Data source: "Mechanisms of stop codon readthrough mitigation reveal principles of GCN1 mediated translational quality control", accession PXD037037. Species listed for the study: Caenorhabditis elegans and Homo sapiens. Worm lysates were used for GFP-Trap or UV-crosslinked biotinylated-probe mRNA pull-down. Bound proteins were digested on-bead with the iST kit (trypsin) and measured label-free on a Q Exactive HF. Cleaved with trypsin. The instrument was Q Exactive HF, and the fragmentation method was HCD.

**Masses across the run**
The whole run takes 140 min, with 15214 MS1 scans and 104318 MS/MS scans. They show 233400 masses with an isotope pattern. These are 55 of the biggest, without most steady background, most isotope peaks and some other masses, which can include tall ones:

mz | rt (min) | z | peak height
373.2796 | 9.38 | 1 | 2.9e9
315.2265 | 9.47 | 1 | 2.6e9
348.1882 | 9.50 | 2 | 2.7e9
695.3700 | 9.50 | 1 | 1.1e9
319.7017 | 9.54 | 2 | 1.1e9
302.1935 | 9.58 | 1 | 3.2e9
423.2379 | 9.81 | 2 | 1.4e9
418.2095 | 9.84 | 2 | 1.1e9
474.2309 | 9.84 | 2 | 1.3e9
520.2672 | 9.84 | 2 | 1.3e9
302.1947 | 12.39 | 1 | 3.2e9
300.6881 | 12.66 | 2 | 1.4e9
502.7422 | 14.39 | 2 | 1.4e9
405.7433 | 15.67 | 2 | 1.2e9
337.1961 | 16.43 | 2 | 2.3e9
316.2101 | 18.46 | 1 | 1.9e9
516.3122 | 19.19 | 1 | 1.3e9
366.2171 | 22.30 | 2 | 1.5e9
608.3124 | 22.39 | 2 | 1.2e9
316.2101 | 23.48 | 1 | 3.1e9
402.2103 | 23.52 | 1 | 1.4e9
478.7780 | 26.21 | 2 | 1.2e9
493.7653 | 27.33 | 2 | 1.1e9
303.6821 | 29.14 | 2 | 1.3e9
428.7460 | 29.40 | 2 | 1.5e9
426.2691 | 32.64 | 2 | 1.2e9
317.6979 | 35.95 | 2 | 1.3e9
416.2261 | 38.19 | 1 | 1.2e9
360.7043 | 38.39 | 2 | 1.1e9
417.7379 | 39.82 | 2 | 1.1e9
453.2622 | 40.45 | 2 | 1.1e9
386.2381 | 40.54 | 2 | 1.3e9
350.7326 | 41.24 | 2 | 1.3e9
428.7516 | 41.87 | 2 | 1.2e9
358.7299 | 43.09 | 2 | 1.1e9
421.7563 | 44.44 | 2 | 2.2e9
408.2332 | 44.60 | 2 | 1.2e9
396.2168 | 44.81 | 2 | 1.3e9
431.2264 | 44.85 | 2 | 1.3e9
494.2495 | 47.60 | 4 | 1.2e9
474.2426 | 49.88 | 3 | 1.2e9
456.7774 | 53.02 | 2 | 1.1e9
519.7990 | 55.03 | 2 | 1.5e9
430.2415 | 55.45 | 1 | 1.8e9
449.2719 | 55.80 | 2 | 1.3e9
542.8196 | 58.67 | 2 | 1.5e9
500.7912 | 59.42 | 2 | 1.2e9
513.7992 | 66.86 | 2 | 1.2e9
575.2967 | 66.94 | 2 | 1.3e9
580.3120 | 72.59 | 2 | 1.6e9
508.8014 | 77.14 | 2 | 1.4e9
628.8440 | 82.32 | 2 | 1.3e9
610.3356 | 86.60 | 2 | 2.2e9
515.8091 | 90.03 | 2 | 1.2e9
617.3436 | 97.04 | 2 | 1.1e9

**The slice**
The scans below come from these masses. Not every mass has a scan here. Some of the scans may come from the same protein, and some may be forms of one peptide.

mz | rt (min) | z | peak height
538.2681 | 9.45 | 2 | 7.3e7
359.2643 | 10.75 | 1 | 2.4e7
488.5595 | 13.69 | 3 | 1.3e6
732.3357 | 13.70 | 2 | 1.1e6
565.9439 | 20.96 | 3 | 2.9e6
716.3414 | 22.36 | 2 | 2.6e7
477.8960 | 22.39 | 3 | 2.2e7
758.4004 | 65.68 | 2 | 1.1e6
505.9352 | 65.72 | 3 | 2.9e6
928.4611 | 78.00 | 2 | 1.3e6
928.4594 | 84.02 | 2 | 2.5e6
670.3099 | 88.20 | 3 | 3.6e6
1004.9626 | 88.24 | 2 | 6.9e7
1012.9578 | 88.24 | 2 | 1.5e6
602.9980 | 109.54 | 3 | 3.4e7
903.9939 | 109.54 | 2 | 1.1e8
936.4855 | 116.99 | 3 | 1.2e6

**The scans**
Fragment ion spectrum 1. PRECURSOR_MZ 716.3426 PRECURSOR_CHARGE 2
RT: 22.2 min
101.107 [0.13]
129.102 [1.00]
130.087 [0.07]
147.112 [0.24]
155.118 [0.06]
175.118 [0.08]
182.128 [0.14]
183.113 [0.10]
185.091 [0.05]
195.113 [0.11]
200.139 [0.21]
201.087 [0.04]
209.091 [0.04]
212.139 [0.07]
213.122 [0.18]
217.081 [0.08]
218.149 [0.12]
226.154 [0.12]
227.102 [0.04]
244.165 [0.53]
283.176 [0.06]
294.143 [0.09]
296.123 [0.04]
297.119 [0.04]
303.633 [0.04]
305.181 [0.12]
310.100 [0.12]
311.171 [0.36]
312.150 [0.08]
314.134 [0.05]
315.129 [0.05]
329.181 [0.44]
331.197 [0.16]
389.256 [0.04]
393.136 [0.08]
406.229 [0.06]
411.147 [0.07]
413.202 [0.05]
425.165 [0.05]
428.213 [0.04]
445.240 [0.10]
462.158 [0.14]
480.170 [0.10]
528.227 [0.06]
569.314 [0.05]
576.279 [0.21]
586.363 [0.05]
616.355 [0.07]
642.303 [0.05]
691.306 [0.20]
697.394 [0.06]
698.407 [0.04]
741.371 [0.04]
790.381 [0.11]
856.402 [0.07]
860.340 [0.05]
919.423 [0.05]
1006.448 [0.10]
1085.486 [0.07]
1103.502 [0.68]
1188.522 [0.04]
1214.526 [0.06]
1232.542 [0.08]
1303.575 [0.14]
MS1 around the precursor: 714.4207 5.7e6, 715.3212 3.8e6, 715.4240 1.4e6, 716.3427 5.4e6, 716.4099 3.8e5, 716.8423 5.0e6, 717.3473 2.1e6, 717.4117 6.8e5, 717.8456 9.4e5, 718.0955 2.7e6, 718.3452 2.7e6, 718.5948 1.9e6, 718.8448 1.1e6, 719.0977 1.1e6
Putative peptide: KAEPSEVDMNSPK (0.99)
From: Nucleolar RNA helicase 2 (DDX21, Q9NR30, Homo sapiens)
Annotation: 101.107 = a1, 129.102 = y1-H2O, 130.087 = y1-NH3, 147.112 = y1, 182.128 = b2-H2O, 183.113 = b2-NH3, 185.091 = PS internal, 200.139 = b2, 201.087 = AE internal, 209.091 = EP-H2O internal, 217.081 = SE internal, 226.154 = y2-H2O, 227.102 = EP internal, 244.165 = y2, 296.123 = EPS-H2O internal, 311.171 = b3-H2O, 314.134 = EPS internal, 329.181 = b3, 331.197 = y3, 413.202 = PSEV internal, 428.213 = y4-NH3, 445.240 = y4, 528.227 = PSEVD internal, 576.279 = y5, 642.303 = b6, 691.306 = y6, 741.371 = b7, 790.381 = y7, 856.402 = b8, 919.423 = y8, 1006.448 = y9, 1085.486 = y10-H2O, 1103.502 = y10, 1188.522 = b11, 1214.526 = y11-H2O, 1232.542 = y11, 1303.575 = y12

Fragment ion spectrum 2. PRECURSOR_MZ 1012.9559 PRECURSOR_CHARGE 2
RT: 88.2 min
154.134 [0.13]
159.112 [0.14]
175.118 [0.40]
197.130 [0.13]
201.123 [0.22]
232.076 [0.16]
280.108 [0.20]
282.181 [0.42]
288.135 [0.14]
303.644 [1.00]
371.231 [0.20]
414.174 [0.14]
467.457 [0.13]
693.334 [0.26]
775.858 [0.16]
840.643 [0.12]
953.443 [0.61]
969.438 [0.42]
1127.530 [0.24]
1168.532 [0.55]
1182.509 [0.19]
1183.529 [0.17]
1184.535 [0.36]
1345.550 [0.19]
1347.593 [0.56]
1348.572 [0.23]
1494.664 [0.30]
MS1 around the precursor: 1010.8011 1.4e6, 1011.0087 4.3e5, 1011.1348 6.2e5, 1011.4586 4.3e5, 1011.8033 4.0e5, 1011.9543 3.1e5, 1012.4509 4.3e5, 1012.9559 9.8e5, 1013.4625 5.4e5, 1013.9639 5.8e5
Putative peptide: LSVAC(cam)FYGGTP(ox)YGGQFER (0.70)
From: Nucleolar RNA helicase 2 (DDX21, Q9NR30, Homo sapiens), if the peptide is right
Annotation: 175.118 = y1, 201.123 = b2, 232.076 = AC(cam) internal, 282.181 = b3-H2O, 371.231 = b4, 693.334 = y6, 969.438 = y8, 1127.530 = y10, 1184.535 = y11, 1347.593 = y12, 1494.664 = y13

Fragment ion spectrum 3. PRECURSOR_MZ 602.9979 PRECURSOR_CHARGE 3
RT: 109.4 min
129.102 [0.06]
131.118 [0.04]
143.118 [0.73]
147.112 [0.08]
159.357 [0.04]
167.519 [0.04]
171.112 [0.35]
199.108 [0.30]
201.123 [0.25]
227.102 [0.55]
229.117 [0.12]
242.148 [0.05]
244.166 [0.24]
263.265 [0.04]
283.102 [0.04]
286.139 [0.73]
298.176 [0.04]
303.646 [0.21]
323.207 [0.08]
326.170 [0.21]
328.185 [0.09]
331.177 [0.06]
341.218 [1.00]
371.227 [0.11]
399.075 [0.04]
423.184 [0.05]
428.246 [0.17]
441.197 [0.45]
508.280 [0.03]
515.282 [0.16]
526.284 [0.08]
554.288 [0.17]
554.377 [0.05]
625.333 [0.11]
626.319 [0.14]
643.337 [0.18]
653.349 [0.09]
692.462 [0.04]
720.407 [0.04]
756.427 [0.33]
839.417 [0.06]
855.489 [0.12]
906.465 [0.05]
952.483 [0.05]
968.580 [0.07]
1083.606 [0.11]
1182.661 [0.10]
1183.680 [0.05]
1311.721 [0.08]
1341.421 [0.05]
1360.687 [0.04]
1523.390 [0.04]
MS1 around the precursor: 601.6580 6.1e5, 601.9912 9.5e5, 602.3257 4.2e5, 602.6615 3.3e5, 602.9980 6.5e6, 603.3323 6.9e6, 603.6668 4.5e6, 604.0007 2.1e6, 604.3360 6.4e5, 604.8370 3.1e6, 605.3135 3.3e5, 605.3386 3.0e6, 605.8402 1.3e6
Putative peptide: GLDIPEVDLVIQSSPPK (0.99)
From: Nucleolar RNA helicase 2 (DDX21, Q9NR30, Homo sapiens)
Annotation: 129.102 = y1-H2O, 143.118 = a2, 147.112 = y1, 171.112 = b2, 199.108 = PE-CO internal, 201.123 = LD-CO internal, 227.102 = PE internal, 229.117 = LD internal, 242.148 = IQ internal, 244.166 = y2, 286.139 = b3, 323.207 = y3-H2O, 326.170 = DIP internal, 328.185 = VDL internal, 341.218 = y3, 428.246 = y4, 441.197 = PEVD internal, 515.282 = y5, 625.333 = y6-H2O, 626.319 = y6-NH3, 643.337 = y6, 653.349 = PEVDLV internal, 756.427 = y7, 839.417 = b8, 855.489 = y8, 952.483 = b9, 968.580 = y9, 1083.606 = y10, 1182.661 = y11, 1311.721 = y12

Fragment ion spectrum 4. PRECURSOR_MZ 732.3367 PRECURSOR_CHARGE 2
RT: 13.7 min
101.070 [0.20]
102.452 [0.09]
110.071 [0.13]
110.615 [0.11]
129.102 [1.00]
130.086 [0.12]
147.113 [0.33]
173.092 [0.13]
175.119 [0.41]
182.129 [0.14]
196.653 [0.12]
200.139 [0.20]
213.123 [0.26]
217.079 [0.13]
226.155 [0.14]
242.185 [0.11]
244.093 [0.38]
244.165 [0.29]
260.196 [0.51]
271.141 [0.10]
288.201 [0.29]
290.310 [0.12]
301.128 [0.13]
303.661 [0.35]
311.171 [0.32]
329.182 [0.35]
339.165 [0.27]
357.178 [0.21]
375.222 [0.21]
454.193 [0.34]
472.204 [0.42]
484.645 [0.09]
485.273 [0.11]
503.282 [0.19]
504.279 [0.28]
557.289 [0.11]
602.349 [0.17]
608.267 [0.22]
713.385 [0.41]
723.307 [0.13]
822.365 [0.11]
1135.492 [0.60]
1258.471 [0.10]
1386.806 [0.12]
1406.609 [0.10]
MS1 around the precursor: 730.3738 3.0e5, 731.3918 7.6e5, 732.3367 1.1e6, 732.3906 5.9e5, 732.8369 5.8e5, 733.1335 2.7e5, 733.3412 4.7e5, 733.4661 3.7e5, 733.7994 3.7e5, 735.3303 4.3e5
Compared with scan 1, this peptide measures about 31.99 Da heavier. Recurring here: that scan's b2, b3, y1 and y2. Shifted by that mass: scan 1's y5 to 608.267, y7 to 822.365, y10 to 1135.492.
Putative peptide: KAEPSEVDM(diox)NSPK (0.85)
From: Nucleolar RNA helicase 2 (DDX21, Q9NR30, Homo sapiens)
Annotation: 129.102 = y1-H2O, 130.086 = y1-NH3, 147.113 = y1, 182.129 = b2-H2O, 200.139 = b2, 226.155 = y2-H2O, 244.165 = y2, 311.171 = b3-H2O, 329.182 = b3, 608.267 = y5, 822.365 = y7, 1135.492 = y10

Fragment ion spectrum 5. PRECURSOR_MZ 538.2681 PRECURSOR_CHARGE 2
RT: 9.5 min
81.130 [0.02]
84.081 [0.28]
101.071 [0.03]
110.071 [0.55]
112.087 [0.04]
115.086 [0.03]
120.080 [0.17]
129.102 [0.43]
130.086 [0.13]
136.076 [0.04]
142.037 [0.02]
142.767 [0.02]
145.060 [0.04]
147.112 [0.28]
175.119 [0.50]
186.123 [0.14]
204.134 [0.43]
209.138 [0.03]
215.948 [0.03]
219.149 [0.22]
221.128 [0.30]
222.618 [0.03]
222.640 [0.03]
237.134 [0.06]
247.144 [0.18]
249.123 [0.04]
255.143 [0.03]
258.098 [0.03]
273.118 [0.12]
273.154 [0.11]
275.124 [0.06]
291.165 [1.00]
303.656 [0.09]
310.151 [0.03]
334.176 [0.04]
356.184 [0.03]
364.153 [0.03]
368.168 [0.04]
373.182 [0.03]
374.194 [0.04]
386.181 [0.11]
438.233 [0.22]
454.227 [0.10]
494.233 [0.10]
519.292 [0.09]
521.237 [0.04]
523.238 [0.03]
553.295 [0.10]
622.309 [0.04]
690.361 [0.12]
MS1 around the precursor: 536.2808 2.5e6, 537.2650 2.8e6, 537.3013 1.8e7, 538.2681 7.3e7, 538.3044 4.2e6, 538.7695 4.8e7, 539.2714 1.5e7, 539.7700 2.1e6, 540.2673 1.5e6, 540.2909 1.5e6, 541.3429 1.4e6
Putative peptide: TFHHVYSGK (0.99)
From: Nucleolar RNA helicase 2 (DDX21, Q9NR30, Homo sapiens)
Annotation: 84.081 = imm. K-NH3, 110.071 = imm. H, 120.080 = imm. F, 129.102 = y1-H2O, 130.086 = y1-NH3, 136.076 = imm. Y, 145.060 = SG internal, 147.112 = y1, 186.123 = y2-H2O, 204.134 = y2, 209.138 = HV-CO internal, 221.128 = a2, 237.134 = HV internal, 249.123 = b2, 273.154 = y3-H2O, 275.124 = HH internal, 291.165 = y3, 368.168 = b3-H2O, 374.194 = HHV internal, 386.181 = b3, 454.227 = y4, 523.238 = b4, 553.295 = y5, 622.309 = b5, 690.361 = y6

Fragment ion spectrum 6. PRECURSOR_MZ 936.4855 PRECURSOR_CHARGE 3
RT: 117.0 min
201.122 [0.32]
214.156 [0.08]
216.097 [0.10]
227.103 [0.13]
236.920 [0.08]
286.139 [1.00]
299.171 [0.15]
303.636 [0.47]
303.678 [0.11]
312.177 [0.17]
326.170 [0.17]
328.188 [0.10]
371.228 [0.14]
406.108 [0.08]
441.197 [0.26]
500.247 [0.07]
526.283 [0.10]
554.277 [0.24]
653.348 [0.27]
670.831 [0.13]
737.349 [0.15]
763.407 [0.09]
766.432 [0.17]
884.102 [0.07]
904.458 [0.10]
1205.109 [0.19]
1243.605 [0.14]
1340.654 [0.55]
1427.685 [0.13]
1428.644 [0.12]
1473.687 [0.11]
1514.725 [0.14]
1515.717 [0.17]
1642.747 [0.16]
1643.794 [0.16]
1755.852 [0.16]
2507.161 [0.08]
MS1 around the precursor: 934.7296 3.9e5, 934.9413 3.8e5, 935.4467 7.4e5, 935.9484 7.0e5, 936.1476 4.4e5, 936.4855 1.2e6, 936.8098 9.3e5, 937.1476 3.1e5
Putative peptide: GLDIPEVDLVIQSSPPQDVESYIHR at M+1 (0.90)
From: ATP-dependent RNA helicase DDX50 (DDX50, Q9BQ39, Homo sapiens)
Annotation: 286.139 = b3, 312.177 = y2, 326.170 = DIP internal, 328.188 = VDL internal, 441.197 = PEVD internal, 554.277 = PEVDL internal, 653.348 = PEVDLV internal, 670.831 = y11 2+, 1243.605 = y10, 1340.654 = y11, 1427.685 = y12, 1514.725 = y13, 1515.717 = y13 M+1, 1755.852 = y15

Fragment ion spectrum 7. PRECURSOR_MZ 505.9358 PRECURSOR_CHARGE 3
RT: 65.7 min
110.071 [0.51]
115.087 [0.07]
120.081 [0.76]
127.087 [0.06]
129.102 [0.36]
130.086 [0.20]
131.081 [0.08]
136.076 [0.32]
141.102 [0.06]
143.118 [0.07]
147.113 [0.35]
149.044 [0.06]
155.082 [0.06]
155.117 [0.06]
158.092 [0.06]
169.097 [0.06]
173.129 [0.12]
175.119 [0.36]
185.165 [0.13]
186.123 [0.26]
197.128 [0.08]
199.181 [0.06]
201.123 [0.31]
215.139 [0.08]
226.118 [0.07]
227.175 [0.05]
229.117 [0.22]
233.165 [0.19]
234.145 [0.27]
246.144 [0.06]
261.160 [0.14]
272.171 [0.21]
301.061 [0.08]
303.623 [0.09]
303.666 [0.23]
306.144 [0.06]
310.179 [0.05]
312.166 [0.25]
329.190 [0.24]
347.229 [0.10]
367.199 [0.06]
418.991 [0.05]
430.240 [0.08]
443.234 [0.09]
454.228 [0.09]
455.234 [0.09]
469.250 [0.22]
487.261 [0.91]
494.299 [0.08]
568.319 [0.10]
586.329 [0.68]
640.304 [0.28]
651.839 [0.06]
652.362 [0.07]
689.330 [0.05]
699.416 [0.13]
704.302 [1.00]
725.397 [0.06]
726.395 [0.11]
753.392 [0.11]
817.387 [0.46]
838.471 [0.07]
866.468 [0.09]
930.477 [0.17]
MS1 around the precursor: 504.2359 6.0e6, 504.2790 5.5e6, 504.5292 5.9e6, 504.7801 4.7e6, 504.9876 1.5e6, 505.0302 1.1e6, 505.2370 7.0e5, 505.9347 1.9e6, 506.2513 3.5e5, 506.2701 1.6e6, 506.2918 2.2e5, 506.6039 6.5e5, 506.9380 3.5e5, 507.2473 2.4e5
Putative peptide: M(ox)RN(deam)GIDILVGTPGR (0.95)
From: Nucleolar RNA helicase 2 (DDX21, Q9NR30, Homo sapiens)
Annotation: 158.092 = y1-NH3, 175.119 = y1, 312.166 = y3-NH3, 329.190 = y3, 430.240 = y4, 469.250 = y5-H2O, 487.261 = y5, 568.319 = y6-H2O, 586.329 = y6, 640.304 = b6-CH4SO, 699.416 = y7, 704.302 = b6, 753.392 = b7-CH4SO, 817.387 = b7, 866.468 = b8-CH4SO, 930.477 = b8

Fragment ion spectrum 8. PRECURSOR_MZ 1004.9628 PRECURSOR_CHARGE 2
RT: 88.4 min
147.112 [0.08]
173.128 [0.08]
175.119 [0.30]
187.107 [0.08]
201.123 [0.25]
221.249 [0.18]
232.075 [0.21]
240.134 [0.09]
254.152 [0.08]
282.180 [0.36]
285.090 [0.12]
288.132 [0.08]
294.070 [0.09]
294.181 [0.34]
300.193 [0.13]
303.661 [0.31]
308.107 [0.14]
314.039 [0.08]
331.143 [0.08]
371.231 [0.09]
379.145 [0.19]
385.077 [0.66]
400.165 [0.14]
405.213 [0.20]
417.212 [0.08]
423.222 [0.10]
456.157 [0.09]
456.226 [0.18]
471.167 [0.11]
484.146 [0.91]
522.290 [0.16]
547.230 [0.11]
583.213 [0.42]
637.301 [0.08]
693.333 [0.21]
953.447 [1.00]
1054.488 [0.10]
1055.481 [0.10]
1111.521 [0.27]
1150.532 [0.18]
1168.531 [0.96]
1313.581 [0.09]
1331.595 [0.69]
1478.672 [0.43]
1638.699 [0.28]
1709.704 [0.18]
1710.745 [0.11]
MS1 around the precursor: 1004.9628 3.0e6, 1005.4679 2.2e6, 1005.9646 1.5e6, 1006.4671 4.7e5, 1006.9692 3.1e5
Putative peptide: LSVAC(cam)FYGGTPYGGQFER (0.99)
From: Nucleolar RNA helicase 2 (DDX21, Q9NR30, Homo sapiens)
Annotation: 173.128 = a2, 175.119 = y1, 187.107 = SV internal, 201.123 = b2, 232.075 = AC(cam) internal, 282.180 = b3-H2O, 300.193 = b3, 308.107 = C(cam)F internal, 331.143 = VAC(cam) internal, 371.231 = b4, 379.145 = AC(cam)F internal, 471.167 = C(cam)FY internal, 693.333 = y6, 953.447 = y8, 1054.488 = y9, 1111.521 = y10, 1150.532 = y11-H2O, 1168.531 = y11, 1313.581 = y12-H2O, 1331.595 = y12, 1478.672 = y13, 1638.699 = y14, 1709.704 = y15

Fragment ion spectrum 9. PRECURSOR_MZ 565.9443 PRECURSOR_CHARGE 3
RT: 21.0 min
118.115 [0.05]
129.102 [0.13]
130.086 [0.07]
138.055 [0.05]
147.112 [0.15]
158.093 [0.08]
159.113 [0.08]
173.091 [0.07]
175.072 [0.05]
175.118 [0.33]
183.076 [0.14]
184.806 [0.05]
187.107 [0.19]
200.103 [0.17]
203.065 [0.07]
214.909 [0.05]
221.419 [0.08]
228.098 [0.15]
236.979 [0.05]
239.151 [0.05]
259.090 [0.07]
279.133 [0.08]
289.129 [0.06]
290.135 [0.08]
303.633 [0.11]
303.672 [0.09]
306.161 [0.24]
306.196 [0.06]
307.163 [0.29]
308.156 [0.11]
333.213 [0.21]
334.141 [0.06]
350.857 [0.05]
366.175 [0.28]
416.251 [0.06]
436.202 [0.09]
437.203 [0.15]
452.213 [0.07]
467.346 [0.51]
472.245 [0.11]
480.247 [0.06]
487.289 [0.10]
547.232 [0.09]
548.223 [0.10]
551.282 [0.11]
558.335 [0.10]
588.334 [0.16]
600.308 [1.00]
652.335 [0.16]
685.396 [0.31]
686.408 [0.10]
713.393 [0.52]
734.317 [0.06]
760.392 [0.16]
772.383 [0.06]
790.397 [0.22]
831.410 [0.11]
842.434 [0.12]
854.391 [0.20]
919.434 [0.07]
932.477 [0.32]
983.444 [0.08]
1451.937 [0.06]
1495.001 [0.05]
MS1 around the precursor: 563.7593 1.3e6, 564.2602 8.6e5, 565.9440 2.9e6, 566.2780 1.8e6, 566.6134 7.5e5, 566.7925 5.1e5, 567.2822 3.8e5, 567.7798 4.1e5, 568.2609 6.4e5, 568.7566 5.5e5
Putative peptide: LRSDAGLESDTAM(ox)K(cm)K (0.75)
From: Nucleolar RNA helicase 2 (DDX21, Q9NR30, Homo sapiens), if the peptide is right
Annotation: 129.102 = y1-H2O, 130.086 = y1-NH3, 147.112 = y1, 333.213 = y2, 416.251 = y3-CH4SO, 480.247 = y3, 487.289 = y4-CH4SO, 551.282 = y4, 588.334 = y5-CH4SO, 600.308 = b6, 652.335 = y5, 685.396 = a7, 713.393 = b7, 790.397 = y7-CH4SO, 842.434 = b8, 854.391 = y7, 919.434 = y8-CH4SO

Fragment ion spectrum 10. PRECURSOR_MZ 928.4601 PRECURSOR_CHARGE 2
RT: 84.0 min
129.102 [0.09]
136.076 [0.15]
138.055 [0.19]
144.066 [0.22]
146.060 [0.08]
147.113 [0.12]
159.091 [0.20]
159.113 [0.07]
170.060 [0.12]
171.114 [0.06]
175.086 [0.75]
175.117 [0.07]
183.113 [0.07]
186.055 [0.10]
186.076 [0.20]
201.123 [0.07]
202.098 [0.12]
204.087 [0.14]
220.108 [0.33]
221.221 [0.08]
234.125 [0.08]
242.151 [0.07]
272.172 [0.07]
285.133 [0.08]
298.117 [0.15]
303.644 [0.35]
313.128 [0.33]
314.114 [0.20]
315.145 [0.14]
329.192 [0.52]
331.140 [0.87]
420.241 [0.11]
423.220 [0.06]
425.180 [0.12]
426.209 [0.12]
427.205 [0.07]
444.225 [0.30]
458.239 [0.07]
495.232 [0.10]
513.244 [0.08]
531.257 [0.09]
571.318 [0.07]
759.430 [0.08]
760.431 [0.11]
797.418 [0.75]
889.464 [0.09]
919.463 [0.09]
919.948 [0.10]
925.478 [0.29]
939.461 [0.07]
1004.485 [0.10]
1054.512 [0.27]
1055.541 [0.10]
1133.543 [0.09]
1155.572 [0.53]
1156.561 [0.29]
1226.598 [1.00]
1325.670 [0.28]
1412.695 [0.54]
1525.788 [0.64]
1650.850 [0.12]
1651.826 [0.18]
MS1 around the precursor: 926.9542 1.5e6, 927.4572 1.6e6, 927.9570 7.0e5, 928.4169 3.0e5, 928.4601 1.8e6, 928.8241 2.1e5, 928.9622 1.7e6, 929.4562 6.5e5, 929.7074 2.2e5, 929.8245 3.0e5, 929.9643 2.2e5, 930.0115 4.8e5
Putative peptide: W(ox)QLSVATEQPELEGPR (0.70)
From: Nucleolar RNA helicase 2 (DDX21, Q9NR30, Homo sapiens), if the peptide is right
Annotation: 159.091 = imm. W, 171.114 = VA internal, 175.086 = a1, 175.117 = y1, 183.113 = LS-H2O internal, 201.123 = LS internal, 242.151 = QL internal, 272.172 = y2, 313.128 = b2-H2O, 314.114 = b2-NH3, 329.192 = y3, 331.140 = b2, 426.209 = b3-H2O, 427.205 = b3-NH3, 444.225 = b3, 458.239 = y4, 513.244 = b4-H2O, 531.257 = b4, 571.318 = y5, 797.418 = y7, 919.463 = precursor-H2O 2+, 919.948 = precursor-NH3 2+, 925.478 = y8, 1054.512 = y9, 1155.572 = y10, 1156.561 = b10, 1226.598 = y11, 1325.670 = y12, 1412.695 = y13, 1525.788 = y14

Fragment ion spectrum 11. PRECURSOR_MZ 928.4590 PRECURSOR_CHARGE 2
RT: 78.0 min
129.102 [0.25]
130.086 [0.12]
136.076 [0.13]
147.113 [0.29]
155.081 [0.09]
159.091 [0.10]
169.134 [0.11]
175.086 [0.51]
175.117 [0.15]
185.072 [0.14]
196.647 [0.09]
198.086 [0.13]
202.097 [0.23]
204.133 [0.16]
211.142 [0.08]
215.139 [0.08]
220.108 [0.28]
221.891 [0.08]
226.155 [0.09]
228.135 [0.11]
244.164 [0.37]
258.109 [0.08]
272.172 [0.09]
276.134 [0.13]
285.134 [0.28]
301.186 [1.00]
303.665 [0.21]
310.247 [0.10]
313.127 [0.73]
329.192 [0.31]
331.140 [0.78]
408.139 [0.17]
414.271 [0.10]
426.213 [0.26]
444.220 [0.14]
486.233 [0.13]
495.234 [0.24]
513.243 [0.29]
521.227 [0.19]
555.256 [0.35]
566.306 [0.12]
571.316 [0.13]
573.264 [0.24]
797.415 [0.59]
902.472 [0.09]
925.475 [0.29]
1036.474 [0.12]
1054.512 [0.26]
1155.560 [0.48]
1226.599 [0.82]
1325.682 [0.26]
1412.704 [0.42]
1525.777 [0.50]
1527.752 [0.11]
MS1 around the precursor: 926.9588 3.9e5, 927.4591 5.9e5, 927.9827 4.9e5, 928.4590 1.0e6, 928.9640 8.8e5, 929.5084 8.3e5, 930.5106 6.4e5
Putative peptide: W(ox)QLSVATEQPELEGPR (0.75)
From: Nucleolar RNA helicase 2 (DDX21, Q9NR30, Homo sapiens), if the peptide is right
Annotation: 155.081 = GP internal, 159.091 = imm. W, 175.086 = a1, 175.117 = y1, 258.109 = EQ internal, 272.172 = y2, 313.127 = b2-H2O, 329.192 = y3, 331.140 = b2, 426.213 = b3-H2O, 444.220 = b3, 513.243 = b4-H2O, 571.316 = y5, 797.415 = y7, 925.475 = y8, 1054.512 = y9, 1155.560 = y10, 1226.599 = y11, 1325.682 = y12, 1412.704 = y13, 1525.777 = y14, 1527.752 = b13

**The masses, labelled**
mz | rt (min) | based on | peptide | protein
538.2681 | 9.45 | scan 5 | TFHHVYSGK | DDX21
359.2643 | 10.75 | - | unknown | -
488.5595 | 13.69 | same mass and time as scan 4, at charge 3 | KAEPSEVDM(diox)NSPK | DDX21
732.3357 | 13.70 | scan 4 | KAEPSEVDM(diox)NSPK | DDX21
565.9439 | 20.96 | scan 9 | LRSDAGLESDTAM(ox)K(cm)K (uncertain) | DDX21, if the peptide is right
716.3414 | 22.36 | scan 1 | KAEPSEVDMNSPK | DDX21
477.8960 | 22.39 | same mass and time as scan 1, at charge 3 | KAEPSEVDMNSPK | DDX21
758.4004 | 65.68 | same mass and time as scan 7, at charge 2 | M(ox)RN(deam)GIDILVGTPGR | DDX21
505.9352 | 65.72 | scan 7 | M(ox)RN(deam)GIDILVGTPGR | DDX21
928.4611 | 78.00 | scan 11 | W(ox)QLSVATEQPELEGPR (uncertain) | DDX21, if the peptide is right
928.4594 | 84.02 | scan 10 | W(ox)QLSVATEQPELEGPR (uncertain) | DDX21, if the peptide is right
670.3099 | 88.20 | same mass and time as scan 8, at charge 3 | LSVAC(cam)FYGGTPYGGQFER | DDX21
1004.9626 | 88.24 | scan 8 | LSVAC(cam)FYGGTPYGGQFER | DDX21
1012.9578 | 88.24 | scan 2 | LSVAC(cam)FYGGTP(ox)YGGQFER (uncertain) | DDX21, if the peptide is right
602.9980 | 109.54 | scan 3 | GLDIPEVDLVIQSSPPK | DDX21
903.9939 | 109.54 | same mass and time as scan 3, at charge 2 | GLDIPEVDLVIQSSPPK | DDX21
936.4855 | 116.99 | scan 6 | GLDIPEVDLVIQSSPPQDVESYIHR at M+1 | DDX50

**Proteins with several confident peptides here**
- Scans 1, 3, 4, 5, 7 and 8: 5 peptides of Nucleolar RNA helicase 2 (DDX21, Q9NR30, Homo sapiens). These scans cover residues 61-73, 216-224, 287-318 and 500-516 of its 783 residues. Scans 2, 9, 10 and 11 may belong here too.